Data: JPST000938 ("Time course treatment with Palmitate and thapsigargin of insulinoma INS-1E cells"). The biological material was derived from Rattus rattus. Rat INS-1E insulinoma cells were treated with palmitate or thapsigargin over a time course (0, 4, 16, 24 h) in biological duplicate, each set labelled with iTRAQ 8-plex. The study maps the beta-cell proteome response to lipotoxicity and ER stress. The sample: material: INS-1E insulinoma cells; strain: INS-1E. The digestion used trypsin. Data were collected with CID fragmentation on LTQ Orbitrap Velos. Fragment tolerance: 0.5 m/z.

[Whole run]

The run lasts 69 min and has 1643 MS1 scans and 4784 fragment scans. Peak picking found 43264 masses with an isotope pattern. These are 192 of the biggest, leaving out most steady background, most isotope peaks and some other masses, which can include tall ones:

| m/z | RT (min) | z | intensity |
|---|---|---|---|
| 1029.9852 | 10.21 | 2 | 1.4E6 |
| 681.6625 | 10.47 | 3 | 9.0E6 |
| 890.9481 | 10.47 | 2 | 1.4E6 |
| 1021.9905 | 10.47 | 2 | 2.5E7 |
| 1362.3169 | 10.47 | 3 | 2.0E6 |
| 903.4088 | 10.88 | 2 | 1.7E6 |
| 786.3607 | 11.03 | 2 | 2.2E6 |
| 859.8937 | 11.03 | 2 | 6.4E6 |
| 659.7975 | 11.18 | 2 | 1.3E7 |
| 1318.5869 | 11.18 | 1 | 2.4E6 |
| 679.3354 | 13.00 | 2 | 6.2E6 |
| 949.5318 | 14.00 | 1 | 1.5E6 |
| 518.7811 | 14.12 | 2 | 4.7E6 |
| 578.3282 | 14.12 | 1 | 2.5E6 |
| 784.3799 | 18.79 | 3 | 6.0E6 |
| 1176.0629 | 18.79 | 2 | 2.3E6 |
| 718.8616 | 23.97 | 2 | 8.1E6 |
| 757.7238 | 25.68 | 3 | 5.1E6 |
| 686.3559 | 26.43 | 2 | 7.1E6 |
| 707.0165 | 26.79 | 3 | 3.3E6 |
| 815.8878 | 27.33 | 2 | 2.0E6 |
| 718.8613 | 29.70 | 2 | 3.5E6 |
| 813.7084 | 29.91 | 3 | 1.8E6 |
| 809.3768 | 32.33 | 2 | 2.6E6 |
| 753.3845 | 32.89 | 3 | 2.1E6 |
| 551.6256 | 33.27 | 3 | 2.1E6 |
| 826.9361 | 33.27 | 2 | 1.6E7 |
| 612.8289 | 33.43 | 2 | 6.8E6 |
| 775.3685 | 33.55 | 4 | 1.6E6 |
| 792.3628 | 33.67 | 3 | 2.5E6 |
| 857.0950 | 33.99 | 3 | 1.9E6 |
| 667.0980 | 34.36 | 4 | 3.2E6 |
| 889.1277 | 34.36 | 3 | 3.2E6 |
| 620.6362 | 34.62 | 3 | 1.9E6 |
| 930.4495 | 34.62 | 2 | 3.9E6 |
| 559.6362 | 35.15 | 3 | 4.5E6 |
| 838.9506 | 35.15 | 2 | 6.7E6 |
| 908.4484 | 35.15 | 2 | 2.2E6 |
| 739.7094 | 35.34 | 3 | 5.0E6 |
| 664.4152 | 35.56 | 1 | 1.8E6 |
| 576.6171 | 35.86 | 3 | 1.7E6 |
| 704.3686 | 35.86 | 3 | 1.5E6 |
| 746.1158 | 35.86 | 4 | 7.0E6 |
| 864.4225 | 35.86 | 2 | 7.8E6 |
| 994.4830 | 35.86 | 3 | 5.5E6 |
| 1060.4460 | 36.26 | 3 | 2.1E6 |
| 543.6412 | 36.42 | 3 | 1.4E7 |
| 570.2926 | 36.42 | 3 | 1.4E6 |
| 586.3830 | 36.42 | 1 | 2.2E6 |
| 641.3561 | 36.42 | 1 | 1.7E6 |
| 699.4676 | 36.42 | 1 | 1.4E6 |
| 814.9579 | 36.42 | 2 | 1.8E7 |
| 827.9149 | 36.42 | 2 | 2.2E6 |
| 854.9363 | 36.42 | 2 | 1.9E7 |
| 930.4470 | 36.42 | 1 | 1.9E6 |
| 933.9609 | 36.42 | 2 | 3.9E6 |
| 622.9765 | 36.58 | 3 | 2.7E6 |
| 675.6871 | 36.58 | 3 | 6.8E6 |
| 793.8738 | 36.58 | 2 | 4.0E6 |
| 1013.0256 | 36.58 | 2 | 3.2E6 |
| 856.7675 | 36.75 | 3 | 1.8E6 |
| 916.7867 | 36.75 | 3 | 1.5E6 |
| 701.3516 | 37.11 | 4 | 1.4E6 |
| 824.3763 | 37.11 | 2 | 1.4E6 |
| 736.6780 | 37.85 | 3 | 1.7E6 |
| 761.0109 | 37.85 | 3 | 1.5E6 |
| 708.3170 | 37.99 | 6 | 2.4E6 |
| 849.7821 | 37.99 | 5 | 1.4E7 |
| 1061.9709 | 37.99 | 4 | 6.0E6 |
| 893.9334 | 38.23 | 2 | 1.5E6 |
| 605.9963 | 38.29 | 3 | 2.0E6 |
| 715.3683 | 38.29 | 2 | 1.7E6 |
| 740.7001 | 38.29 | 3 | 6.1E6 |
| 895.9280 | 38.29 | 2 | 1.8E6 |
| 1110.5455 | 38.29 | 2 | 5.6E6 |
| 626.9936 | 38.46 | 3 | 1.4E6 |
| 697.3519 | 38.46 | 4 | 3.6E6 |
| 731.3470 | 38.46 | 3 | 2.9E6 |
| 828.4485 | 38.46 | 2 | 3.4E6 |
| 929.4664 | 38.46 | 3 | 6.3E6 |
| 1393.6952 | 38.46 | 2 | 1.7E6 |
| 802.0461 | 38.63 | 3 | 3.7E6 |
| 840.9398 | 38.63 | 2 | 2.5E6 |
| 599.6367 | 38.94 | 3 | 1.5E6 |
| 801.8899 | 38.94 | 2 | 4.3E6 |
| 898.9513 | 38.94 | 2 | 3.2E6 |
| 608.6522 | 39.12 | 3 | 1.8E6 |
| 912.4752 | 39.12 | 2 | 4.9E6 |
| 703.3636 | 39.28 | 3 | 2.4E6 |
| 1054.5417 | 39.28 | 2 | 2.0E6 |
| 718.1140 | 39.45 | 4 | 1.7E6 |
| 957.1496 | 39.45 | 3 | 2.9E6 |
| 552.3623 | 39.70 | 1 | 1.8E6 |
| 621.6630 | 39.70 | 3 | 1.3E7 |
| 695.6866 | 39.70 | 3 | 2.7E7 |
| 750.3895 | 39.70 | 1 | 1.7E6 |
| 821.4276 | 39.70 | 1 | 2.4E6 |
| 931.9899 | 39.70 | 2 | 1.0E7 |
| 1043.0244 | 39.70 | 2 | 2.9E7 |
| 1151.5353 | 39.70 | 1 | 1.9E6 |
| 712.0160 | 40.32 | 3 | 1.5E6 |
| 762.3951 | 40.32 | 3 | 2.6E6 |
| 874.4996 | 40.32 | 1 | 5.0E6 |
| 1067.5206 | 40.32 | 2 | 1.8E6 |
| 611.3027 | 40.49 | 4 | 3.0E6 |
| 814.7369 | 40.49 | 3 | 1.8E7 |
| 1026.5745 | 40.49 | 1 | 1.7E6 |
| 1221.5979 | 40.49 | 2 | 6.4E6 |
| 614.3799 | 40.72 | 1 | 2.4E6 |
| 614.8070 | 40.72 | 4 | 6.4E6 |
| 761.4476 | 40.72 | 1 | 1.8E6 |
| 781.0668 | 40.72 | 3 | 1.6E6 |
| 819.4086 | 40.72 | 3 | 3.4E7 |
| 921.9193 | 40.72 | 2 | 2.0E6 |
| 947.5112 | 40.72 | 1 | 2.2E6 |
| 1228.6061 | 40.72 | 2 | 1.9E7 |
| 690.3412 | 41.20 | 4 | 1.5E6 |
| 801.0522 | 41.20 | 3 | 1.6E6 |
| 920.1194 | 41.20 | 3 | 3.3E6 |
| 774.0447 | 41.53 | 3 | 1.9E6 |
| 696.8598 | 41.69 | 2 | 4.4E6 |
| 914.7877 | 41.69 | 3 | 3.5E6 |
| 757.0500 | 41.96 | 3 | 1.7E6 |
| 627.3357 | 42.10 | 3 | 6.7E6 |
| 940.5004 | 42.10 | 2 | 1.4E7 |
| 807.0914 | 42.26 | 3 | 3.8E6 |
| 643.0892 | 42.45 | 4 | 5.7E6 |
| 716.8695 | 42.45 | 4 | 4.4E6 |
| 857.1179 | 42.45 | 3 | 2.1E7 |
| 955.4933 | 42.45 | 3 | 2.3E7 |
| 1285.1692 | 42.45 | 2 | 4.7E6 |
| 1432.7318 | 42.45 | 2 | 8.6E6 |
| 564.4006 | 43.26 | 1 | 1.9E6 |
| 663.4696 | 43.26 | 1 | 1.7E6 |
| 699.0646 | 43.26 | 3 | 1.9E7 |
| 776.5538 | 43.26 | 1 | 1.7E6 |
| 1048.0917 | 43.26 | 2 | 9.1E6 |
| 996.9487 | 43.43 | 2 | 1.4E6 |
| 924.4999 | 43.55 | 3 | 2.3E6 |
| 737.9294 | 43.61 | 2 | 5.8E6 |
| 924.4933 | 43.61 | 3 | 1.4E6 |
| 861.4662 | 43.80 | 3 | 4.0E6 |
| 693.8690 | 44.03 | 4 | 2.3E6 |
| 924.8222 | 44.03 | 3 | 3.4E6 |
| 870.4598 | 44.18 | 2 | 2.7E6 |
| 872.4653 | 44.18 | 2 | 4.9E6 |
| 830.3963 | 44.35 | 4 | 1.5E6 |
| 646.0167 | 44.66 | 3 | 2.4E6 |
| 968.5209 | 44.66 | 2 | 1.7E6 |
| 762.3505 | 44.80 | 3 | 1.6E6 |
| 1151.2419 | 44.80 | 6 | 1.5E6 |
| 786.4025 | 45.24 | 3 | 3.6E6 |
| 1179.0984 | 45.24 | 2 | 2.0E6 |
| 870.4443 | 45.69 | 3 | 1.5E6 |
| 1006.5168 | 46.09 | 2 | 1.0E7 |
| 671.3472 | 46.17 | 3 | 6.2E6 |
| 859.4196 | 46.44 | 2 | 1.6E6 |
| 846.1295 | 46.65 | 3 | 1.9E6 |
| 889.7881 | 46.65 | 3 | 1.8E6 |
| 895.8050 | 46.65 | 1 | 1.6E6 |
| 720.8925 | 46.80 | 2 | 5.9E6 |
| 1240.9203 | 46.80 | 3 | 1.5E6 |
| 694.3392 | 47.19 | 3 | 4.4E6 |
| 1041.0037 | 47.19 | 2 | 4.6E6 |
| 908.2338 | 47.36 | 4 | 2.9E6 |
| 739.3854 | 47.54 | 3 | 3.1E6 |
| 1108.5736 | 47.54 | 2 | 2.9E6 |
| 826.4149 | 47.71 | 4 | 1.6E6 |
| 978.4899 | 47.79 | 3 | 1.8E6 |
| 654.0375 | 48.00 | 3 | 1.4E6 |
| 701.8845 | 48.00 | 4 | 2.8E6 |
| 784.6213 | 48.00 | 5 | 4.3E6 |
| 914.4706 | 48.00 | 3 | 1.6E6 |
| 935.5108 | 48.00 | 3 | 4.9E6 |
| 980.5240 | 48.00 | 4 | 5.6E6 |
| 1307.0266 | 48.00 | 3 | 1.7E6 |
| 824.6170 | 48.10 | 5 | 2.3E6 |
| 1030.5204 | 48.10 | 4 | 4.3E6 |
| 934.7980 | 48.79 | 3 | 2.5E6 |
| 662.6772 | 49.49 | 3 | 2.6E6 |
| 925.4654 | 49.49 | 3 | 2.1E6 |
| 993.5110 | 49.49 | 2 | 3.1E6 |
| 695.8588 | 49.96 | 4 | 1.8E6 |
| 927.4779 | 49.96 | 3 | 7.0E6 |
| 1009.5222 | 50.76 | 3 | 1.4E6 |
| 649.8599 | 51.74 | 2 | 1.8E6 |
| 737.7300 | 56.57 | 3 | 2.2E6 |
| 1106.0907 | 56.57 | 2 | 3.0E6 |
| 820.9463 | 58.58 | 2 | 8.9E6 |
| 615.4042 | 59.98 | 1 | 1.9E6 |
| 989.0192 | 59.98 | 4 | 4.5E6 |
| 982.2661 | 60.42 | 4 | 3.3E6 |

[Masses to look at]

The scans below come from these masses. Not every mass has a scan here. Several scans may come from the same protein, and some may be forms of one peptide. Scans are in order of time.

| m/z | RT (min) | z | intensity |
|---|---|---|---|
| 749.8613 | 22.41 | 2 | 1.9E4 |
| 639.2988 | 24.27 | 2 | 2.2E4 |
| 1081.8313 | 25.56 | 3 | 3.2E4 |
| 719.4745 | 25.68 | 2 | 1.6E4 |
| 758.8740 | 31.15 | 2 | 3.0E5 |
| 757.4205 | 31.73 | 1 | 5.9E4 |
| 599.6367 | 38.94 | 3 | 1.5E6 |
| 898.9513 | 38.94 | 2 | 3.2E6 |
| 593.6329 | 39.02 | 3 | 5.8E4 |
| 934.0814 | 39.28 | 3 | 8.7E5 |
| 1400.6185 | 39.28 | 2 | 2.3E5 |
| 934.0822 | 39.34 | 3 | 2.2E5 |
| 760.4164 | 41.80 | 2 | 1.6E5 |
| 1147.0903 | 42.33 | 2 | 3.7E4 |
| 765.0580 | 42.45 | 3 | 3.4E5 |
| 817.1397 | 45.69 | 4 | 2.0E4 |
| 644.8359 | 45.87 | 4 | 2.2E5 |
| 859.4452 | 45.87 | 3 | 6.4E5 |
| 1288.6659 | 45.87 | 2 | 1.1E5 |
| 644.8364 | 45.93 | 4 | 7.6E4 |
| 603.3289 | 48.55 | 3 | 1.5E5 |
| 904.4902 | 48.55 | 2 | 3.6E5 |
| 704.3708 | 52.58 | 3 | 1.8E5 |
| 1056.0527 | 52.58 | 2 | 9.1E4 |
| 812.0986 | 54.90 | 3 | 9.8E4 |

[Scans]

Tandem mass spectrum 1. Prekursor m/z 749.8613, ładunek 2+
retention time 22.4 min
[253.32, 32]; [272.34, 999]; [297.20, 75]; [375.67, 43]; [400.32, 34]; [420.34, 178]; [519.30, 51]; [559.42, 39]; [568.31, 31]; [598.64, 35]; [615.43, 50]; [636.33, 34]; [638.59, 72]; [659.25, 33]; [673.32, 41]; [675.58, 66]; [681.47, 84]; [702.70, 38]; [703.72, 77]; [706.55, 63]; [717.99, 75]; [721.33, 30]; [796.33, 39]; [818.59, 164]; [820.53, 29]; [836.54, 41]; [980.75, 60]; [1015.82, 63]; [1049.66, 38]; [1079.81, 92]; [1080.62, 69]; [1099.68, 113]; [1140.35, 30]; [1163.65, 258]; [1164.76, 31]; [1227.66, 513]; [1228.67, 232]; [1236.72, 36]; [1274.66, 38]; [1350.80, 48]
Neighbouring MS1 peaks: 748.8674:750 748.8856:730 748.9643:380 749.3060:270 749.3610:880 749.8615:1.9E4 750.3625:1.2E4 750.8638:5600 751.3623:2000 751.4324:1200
Interpretation: [iTRAQ8plex]-DVAIDM[Oxidation]M[Oxidation]DPR
Confidence: 99%
Close rivals: none close
Assigned peaks:
ion	m/z
y2	272.34
y5	681.47
y6	796.33
y8	980.75
y9	1079.81
b1	420.34
b2	519.30
b4	703.72
b5	818.59
b8	1227.66
a4	675.58
y9 13C	1080.62
b8 13C	1228.67

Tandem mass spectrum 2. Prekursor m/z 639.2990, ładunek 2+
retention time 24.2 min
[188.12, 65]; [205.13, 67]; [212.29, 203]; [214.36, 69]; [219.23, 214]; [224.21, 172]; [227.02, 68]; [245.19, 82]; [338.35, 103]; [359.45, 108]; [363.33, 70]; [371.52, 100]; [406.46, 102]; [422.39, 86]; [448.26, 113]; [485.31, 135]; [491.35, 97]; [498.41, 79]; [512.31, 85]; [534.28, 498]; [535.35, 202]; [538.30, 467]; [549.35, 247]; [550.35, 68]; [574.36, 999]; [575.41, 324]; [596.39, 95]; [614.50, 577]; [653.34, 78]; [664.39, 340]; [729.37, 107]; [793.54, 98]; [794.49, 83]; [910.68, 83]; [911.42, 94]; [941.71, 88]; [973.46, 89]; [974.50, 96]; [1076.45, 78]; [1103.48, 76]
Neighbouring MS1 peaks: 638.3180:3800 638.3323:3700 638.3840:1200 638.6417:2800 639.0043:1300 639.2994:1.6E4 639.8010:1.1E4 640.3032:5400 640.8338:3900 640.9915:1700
Interpretation: [iTRAQ8plex]-EDDEFYR
Confidence: 99%
Close rivals: none close
Assigned peaks:
ion	m/z
y2	338.35
y3	485.31
y4	614.50
y5	729.37
b2	549.35
b3	664.39
b4	793.54
b6	1103.48
y4-18	596.39
a1	406.46
b2 13C	550.35

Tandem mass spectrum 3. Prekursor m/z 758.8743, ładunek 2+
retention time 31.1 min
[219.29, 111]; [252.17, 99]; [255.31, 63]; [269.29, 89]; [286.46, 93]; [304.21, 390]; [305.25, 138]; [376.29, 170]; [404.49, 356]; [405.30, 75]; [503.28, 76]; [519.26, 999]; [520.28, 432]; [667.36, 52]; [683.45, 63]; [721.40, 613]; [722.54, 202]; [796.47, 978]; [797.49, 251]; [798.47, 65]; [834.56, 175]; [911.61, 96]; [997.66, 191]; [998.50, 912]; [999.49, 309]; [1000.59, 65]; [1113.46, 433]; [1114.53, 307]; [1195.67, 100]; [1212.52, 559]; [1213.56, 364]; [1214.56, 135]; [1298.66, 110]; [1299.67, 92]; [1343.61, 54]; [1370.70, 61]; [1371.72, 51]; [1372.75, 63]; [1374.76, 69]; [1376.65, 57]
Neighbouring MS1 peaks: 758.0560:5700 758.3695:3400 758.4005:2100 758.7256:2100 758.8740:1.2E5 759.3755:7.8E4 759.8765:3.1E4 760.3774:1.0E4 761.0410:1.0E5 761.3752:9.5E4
Interpretation: [iTRAQ8plex]-VDSDLYSEER
Confidence: 99%
Close rivals: none close
Assigned peaks:
ion	m/z
y2	304.21
y5	683.45
y6	796.47
y7	911.61
y8	998.50
y9	1113.46
b1	404.49
b2	519.26
b4	721.40
b5	834.56
b6	997.66
y4-17	503.28
b8-18	1195.67
a1	376.29
b1 13C	405.30
b4 13C	722.54
y6 13C	797.49
y8 13C	999.49
y9 13C	1114.53

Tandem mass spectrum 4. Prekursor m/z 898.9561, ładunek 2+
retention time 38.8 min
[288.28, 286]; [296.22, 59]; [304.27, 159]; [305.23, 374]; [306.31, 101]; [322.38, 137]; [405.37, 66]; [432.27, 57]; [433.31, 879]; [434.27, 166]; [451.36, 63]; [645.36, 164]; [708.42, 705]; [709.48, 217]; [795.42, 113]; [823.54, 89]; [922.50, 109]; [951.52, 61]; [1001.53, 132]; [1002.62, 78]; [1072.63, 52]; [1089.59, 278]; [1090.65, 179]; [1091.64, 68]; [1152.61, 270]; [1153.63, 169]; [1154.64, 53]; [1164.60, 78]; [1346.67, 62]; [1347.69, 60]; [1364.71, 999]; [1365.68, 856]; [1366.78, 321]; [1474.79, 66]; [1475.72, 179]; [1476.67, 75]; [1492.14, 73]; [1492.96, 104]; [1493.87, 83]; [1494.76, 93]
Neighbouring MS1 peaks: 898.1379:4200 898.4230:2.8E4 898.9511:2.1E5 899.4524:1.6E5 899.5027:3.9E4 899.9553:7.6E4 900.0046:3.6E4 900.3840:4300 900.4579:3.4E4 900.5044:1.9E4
Interpretation: [iTRAQ8plex]-QPDTEVDGFSELR
Confidence: 99%
Close rivals: none close
Assigned peaks:
ion	m/z
y2	288.28
y6	708.42
y7	823.54
y8	922.50
y10	1152.61
y12	1364.71
b1	433.31
b3	645.36
b7	1089.59
y12-18	1346.67
b7-17	1072.63
a1	405.37
b1 13C	434.27
y6 13C	709.48
b7 13C	1090.65
y10 13C	1153.63
y12 13C	1365.68

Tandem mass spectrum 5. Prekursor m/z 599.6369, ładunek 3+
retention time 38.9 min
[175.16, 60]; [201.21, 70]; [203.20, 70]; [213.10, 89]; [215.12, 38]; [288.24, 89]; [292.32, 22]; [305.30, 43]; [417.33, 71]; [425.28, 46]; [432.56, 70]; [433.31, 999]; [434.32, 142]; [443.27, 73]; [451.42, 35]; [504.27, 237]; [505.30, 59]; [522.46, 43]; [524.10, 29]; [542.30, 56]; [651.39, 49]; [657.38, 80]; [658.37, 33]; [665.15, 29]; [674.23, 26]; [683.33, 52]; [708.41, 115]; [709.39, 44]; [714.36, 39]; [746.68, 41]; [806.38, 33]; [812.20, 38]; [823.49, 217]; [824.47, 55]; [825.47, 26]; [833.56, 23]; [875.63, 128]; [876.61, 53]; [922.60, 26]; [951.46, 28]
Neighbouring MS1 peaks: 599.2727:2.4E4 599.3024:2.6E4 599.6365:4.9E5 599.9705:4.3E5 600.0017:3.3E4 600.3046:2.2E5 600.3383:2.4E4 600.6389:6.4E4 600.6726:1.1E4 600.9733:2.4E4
The same neutral mass as scan 4, at another charge and at about the same time. Recurring here: scan 4's b1, y2, y6, y7 and y8.
Interpretation: [iTRAQ8plex]-QPDTEVDGFSELR
Confidence: 99%
Close rivals: none close
Assigned peaks:
ion	m/z
y1	175.16
y2	288.24
y3	417.33
y4	504.27
y5	651.39
y6	708.41
y7	823.49
y8	922.60
b1	433.31
b5	875.63
y7-17	806.38
b1 13C	434.32
y4 13C	505.30
y6 13C	709.39
y7 13C	824.47
b5 13C	876.61

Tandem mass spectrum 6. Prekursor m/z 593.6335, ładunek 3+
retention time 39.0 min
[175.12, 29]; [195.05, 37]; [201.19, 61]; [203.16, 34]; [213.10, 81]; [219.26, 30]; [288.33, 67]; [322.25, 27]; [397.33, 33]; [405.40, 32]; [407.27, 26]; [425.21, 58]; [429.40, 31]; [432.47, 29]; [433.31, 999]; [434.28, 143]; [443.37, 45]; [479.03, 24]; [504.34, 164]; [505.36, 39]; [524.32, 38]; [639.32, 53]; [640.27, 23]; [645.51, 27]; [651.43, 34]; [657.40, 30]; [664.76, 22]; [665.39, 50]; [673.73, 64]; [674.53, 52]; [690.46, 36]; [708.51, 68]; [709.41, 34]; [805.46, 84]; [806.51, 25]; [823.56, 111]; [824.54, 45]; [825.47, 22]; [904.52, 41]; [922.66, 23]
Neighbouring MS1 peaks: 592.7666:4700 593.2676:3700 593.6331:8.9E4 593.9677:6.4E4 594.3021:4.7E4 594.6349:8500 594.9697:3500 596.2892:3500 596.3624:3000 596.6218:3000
Compared with scan 5, this peptide measures about 18.01 Da lighter. Recurring here: scan 5's b1, y1, y2, y4, y5, y6, y7 and y8.
Interpretation: [iTRAQ8plex]-QPDT[Dehydrated]EVDGFSELR
Confidence: 50%
Close rivals: [iTRAQ8plex]-QPDTE[Dehydrated]VDGFSELR (prob. 25%); [iTRAQ8plex]-QPD[Dehydrated]TEVDGFSELR (prob. 10%)
The site of the modification is ambiguous.
Assigned peaks for the leading candidate:
ion	m/z
y1	175.12
y2	288.33
y4	504.34
y5	651.43
y6	708.51
y7	823.56
y8	922.66
b1	433.31
b3	645.51
b6^2	479.03
y6-18	690.46
y7-18	805.46
y8-18	904.52
a1	405.40
b1 13C	434.28
y4 13C	505.36
y6 13C	709.41
y7-18 13C	806.51
y7 13C	824.54

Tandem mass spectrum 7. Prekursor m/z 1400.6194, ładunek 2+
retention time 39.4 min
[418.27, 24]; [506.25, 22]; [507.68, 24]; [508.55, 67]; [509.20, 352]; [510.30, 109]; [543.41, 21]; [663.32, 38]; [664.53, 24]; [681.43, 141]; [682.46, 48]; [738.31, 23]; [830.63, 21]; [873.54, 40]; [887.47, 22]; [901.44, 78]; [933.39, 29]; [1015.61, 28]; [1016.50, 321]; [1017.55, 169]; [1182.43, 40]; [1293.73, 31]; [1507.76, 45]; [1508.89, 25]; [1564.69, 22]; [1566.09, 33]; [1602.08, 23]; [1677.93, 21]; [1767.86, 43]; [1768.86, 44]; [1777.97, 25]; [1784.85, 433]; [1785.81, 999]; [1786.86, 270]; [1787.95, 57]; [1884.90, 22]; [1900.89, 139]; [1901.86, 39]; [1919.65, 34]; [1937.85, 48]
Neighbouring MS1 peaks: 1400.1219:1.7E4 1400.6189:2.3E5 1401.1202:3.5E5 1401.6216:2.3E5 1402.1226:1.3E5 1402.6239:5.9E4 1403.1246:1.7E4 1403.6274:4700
Interpretation: [iTRAQ8plex]-GFGDGYN[Deamidated]GYGGGPGGGNFGGSPGYGGGR
Confidence: 90%
Close rivals: none close
Assigned peaks:
ion	m/z
y13	1182.43
y18	1507.76
y19	1564.69
y21	1784.85
b4	681.43
b5	738.31
b6	901.44
b7	1016.50
b10	1293.73
y21-17	1767.86
b18-17	1919.65
a6	873.54
y5 or b2	509.20
b4 13C	682.46
b7 13C	1017.55
y18 13C	1508.89
y21-17 13C	1768.86

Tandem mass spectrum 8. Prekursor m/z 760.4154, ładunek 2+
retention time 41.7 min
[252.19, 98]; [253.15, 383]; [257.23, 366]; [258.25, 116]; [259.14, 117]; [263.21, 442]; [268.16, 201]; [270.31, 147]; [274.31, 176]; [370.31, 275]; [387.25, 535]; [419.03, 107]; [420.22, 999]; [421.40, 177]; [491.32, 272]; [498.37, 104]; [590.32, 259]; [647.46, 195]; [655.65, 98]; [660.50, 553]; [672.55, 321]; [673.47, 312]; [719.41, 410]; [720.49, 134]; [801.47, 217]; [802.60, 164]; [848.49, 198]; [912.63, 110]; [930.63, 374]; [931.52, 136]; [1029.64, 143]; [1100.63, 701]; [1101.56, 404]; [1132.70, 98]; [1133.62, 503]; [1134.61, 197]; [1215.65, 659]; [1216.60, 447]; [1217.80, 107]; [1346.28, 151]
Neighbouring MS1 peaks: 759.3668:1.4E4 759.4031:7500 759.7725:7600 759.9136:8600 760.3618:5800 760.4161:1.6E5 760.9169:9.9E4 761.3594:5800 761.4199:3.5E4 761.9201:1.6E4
Interpretation: [iTRAQ8plex]-DAVEEGLDIVR
Confidence: 99%
Close rivals: none close
Assigned peaks:
ion	m/z
y2	274.31
y3	387.25
y6	672.55
y7	801.47
y8	930.63
y9	1029.64
y10	1100.63
b1	420.22
b2	491.32
b3	590.32
b4	719.41
b5	848.49
b8	1133.62
y2-17	257.23
y3-17	370.31
b1 13C	421.40
b4 13C	720.49
y8 13C	931.52
y10 13C	1101.56
b8 13C	1134.61

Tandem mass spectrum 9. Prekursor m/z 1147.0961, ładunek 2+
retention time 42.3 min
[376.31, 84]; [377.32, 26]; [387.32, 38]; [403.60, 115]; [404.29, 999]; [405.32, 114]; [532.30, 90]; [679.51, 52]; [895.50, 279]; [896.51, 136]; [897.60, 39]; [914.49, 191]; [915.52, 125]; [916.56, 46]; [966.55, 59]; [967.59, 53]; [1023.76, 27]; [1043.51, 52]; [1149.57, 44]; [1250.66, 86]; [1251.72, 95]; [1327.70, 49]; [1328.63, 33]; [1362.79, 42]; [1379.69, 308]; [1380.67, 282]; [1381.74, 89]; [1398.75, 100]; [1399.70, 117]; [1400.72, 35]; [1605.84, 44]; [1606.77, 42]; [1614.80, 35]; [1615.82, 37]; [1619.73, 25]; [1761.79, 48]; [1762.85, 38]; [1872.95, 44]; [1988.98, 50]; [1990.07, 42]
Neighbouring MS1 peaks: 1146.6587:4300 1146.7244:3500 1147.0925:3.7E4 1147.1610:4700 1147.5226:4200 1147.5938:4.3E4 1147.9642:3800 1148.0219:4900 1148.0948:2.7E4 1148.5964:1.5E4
Interpretation: [iTRAQ8plex]-VQFTDAGNLEPETSLDPR
Confidence: 90%
Close rivals: none close
Assigned peaks:
ion	m/z
y3	387.32
y8	914.49
y9	1043.51
y12	1327.70
y13	1398.75
y15	1614.80
y16	1761.79
b1	404.29
b2	532.30
b3	679.51
b5	895.50
b6	966.55
b9	1250.66
b10	1379.69
b12	1605.84
y17-17	1872.95
b10-17	1362.79
a1	376.31
b1 13C	405.32
y8 13C	915.52
y12 13C	1328.63
b12 13C	1606.77
y15 13C	1615.82
y16 13C	1762.85

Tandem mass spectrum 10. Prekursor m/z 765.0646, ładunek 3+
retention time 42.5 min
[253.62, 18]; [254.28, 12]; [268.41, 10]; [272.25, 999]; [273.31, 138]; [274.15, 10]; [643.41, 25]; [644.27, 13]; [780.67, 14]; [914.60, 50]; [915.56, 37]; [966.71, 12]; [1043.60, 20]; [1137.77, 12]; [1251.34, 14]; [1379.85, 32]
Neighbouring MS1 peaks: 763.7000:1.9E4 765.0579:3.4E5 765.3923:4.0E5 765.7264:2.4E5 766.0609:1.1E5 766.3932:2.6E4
Same neutral mass as scan 9, at another charge and at about the same time. Shared peaks include scan 9's b6, b10, y8 and y9.
Interpretation: [iTRAQ8plex]-VQFTDAGNLEPETSLDPR
Confidence: 90%
Close rivals: none close
Assigned peaks:
ion	m/z
y2	272.25
y8	914.60
y9	1043.60
b4	780.67
b6	966.71
b8	1137.77
b10	1379.85
y8 13C	915.56

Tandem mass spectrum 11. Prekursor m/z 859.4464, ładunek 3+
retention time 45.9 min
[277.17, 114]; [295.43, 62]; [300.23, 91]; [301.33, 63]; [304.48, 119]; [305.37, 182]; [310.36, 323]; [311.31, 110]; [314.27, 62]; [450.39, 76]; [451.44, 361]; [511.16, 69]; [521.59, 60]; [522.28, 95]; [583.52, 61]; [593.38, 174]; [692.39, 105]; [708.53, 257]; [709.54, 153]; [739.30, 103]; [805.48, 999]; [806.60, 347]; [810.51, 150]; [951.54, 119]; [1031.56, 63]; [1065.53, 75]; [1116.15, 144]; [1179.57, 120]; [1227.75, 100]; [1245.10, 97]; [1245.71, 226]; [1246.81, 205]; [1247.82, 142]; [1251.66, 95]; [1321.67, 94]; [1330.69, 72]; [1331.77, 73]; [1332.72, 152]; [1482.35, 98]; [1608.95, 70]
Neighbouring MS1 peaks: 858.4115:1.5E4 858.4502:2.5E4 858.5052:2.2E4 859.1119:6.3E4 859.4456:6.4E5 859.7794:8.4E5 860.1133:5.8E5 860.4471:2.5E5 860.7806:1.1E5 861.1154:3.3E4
Interpretation: [iTRAQ8plex]-EEEIPETISFEM[Oxidation]LDAAK[iTRAQ8plex]
Confidence: 99%
Close rivals: none close
Assigned peaks:
ion	m/z
y1	451.44
y2	522.28
y3	593.38
y4	708.53
y9	1331.77
b3	692.39
b4	805.48
b6	1031.56
b8	1245.71
b9	1332.72
b11	1608.95
y6-17	951.54
b8-18 or y8-17	1227.75
y4 13C	709.54
b4 13C	806.60
b8 13C	1246.81

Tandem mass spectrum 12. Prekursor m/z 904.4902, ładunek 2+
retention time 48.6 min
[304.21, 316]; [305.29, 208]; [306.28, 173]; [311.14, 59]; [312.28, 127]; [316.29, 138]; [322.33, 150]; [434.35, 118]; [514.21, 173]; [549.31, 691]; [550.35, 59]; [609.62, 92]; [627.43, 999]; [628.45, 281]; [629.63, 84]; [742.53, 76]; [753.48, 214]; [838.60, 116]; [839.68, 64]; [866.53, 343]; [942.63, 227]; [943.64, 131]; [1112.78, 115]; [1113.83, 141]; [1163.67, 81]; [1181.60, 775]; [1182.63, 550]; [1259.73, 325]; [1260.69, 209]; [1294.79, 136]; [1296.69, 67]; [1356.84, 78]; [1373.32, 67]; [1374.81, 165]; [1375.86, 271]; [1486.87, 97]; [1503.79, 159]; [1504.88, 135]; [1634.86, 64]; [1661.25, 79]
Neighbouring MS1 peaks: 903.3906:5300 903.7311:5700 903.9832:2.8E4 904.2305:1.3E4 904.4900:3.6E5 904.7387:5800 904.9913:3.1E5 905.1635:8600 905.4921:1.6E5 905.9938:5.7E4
Interpretation: [iTRAQ8plex]-EDFGLSIDIPLER
Confidence: 99%
Close rivals: none close
Assigned peaks:
ion	m/z
y2	304.21
y4	514.21
y5	627.43
y6	742.53
y8	942.63
y10	1112.78
y11	1259.73
y12	1374.81
b1	434.35
b2	549.31
b4	753.48
b5	866.53
b8	1181.60
b9	1294.79
b11	1504.88
y12-18	1356.84
b8-18	1163.67
b11-18	1486.87
a5 or y7-17	838.60
b2 13C	550.35
y5 13C	628.45
y8 13C	943.64
b8 13C	1182.63
y11 13C	1260.69

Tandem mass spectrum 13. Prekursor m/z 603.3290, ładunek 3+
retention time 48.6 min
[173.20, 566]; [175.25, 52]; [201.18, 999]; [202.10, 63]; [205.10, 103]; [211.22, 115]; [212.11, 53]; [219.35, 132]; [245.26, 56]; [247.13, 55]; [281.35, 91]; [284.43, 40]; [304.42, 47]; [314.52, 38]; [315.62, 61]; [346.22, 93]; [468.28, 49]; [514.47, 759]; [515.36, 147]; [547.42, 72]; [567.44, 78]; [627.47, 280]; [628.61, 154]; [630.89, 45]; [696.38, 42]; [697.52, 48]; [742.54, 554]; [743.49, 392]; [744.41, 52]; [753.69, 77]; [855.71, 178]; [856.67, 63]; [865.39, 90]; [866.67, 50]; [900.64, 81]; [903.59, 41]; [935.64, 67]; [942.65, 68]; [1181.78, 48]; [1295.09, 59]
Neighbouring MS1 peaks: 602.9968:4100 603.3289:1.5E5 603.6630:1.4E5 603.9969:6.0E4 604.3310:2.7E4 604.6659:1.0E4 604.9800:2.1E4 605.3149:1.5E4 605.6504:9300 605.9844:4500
Same neutral mass as scan 12, in a different charge state and at about the same time. Recurring here: that scan's b5, b8, y2, y4, y5, y6 and y8.
Interpretation: [iTRAQ8plex]-EDFGLSIDIPLER
Confidence: 99%
Close rivals: none close
Assigned peaks:
ion	m/z
y1	175.25
y2	304.42
y4	514.47
y5	627.47
y5^2	314.52
y6	742.54
y7	855.71
y8	942.65
b5	866.67
b8	1181.78
b6-18	935.64
y4 13C	515.36
y5 13C	628.61
y7 13C	856.67

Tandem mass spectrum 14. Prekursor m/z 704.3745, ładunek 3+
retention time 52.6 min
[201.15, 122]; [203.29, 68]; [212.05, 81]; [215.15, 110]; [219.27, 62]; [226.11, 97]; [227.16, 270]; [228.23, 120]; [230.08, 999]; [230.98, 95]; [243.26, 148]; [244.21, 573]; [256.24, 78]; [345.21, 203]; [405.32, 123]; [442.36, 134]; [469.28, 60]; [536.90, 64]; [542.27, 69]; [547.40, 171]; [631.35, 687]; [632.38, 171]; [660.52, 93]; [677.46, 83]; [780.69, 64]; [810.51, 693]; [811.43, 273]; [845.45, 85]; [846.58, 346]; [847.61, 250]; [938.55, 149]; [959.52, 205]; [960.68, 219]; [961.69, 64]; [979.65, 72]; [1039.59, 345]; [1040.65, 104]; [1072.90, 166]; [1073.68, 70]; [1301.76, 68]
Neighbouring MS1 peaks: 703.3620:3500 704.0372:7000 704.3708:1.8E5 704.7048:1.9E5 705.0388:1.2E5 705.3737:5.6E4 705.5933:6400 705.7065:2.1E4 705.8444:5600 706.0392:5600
Interpretation: [iTRAQ8plex]-LELADLLTQDPEM[Oxidation]FR
Confidence: 99%
Close rivals: none close
Assigned peaks:
ion	m/z
y3	469.28
y6	810.51
y7	938.55
y8	1039.59
b2	547.40
b3	660.52
b5	846.58
b7	1072.90
b7^2	536.90
b9	1301.76
y5-18	677.46
y6 13C	811.43
y8 13C	1040.65

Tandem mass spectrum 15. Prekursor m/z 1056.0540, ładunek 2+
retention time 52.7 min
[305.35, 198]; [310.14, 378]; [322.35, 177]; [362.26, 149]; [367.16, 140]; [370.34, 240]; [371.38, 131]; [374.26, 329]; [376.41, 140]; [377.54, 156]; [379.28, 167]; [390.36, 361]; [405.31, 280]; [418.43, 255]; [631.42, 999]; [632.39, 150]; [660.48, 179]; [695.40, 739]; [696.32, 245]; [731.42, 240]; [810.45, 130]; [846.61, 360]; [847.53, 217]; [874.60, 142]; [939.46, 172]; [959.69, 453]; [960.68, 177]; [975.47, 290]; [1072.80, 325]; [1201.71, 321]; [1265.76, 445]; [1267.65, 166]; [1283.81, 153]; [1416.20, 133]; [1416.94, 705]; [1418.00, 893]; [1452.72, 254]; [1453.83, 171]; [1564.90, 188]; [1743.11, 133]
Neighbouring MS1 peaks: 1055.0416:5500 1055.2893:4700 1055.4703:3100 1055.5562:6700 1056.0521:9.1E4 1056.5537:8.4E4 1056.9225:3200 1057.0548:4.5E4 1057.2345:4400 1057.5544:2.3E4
Same neutral mass as scan 14, in a different charge state and at about the same time. Recurring here: that scan's b3, b5, b7 and y6.
Interpretation: [iTRAQ8plex]-LELADLLTQDPEM[Oxidation]FR
Confidence: 99%
Close rivals: none close
Assigned peaks:
ion	m/z
y2	322.35
y5	695.40
y6	810.45
y10	1265.76
y13	1564.90
b1	418.43
b3	660.48
b4	731.42
b5	846.61
b6	959.69
b7	1072.80
b10	1416.94
y2-17	305.35
b9-18	1283.81
a1	390.36
y5 13C	696.32
b6 13C	960.68

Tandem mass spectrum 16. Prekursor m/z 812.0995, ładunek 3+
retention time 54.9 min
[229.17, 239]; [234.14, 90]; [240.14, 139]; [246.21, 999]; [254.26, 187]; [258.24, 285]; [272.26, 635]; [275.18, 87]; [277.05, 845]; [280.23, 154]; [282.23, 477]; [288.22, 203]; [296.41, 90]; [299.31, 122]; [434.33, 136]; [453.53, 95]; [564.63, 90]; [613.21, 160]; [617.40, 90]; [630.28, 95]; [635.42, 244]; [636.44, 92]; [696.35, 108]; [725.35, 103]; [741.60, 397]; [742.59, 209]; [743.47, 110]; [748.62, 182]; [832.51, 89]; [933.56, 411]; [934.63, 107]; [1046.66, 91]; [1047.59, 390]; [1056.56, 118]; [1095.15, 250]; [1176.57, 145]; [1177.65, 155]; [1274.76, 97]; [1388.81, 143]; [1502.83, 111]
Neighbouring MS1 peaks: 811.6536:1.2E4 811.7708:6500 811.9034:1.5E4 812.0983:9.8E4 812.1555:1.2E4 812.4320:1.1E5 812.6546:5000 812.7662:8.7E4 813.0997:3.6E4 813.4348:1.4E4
Interpretation: [iTRAQ8plex]-ELDQEQEVLLQGLEM[Oxidation]IAR
Confidence: 90%
Close rivals: none close
Assigned peaks:
ion	m/z
y2	246.21
y5	635.42
y8	933.56
y9	1046.66
y11^2	630.28
b1	434.33
b6	1047.59
b7	1176.57
b9	1388.81
b16^2	1095.15
y2-17	229.17
y5-18	617.40
y5 13C	636.44
y8 13C	934.63

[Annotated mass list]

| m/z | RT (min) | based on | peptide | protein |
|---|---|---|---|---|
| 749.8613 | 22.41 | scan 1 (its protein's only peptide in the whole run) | [iTRAQ8plex]-DVAIDM[Oxidation]M[Oxidation]DPR | Stx5 (rests on one peptide) |
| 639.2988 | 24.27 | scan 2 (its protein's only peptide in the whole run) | [iTRAQ8plex]-EDDEFYR | B4galt7 (rests on one peptide) |
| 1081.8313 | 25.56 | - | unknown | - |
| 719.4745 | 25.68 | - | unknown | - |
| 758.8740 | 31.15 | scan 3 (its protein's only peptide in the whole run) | [iTRAQ8plex]-VDSDLYSEER | Ifi47 (rests on one peptide) |
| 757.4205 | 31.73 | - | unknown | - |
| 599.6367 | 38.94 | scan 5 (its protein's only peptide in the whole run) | [iTRAQ8plex]-QPDTEVDGFSELR | Parp1 (rests on one peptide) |
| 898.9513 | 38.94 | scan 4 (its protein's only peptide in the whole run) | [iTRAQ8plex]-QPDTEVDGFSELR | Parp1 (rests on one peptide) |
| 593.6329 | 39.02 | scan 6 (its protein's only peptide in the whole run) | [iTRAQ8plex]-QPDT[Dehydrated]EVDGFSELR (site uncertain) | Parp1 (rests on one peptide) |
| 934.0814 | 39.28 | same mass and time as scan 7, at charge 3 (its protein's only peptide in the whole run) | [iTRAQ8plex]-GFGDGYN[Deamidated]GYGGGPGGGNFGGSPGYGGGR | Hnrnpa2b1 (rests on one peptide) |
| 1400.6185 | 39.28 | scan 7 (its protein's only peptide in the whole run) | [iTRAQ8plex]-GFGDGYN[Deamidated]GYGGGPGGGNFGGSPGYGGGR | Hnrnpa2b1 (rests on one peptide) |
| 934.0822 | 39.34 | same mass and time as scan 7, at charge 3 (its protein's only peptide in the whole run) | [iTRAQ8plex]-GFGDGYN[Deamidated]GYGGGPGGGNFGGSPGYGGGR | Hnrnpa2b1 (rests on one peptide) |
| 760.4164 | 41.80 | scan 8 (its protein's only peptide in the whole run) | [iTRAQ8plex]-DAVEEGLDIVR | Gucy2c (rests on one peptide) |
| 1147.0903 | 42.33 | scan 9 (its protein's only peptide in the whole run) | [iTRAQ8plex]-VQFTDAGNLEPETSLDPR | Zw10 (rests on one peptide) |
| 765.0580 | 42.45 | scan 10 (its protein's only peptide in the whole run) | [iTRAQ8plex]-VQFTDAGNLEPETSLDPR | Zw10 (rests on one peptide) |
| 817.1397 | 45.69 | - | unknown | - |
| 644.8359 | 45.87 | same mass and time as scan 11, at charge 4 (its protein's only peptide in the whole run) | [iTRAQ8plex]-EEEIPETISFEM[Oxidation]LDAAK[iTRAQ8plex] | Fam162a (rests on one peptide) |
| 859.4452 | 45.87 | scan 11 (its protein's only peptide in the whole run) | [iTRAQ8plex]-EEEIPETISFEM[Oxidation]LDAAK[iTRAQ8plex] | Fam162a (rests on one peptide) |
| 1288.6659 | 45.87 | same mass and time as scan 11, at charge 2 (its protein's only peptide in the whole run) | [iTRAQ8plex]-EEEIPETISFEM[Oxidation]LDAAK[iTRAQ8plex] | Fam162a (rests on one peptide) |
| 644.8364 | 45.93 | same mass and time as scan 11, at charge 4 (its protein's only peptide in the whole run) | [iTRAQ8plex]-EEEIPETISFEM[Oxidation]LDAAK[iTRAQ8plex] | Fam162a (rests on one peptide) |
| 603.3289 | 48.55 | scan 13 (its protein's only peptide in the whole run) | [iTRAQ8plex]-EDFGLSIDIPLER | Mettl16 (rests on one peptide) |
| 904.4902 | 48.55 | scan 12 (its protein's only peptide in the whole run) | [iTRAQ8plex]-EDFGLSIDIPLER | Mettl16 (rests on one peptide) |
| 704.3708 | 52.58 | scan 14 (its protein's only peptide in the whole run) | [iTRAQ8plex]-LELADLLTQDPEM[Oxidation]FR | Ube2l6 (rests on one peptide) |
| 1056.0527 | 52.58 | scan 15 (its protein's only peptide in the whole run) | [iTRAQ8plex]-LELADLLTQDPEM[Oxidation]FR | Ube2l6 (rests on one peptide) |
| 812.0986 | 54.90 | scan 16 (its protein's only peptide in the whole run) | [iTRAQ8plex]-ELDQEQEVLLQGLEM[Oxidation]IAR | Sapcd2 (rests on one peptide) |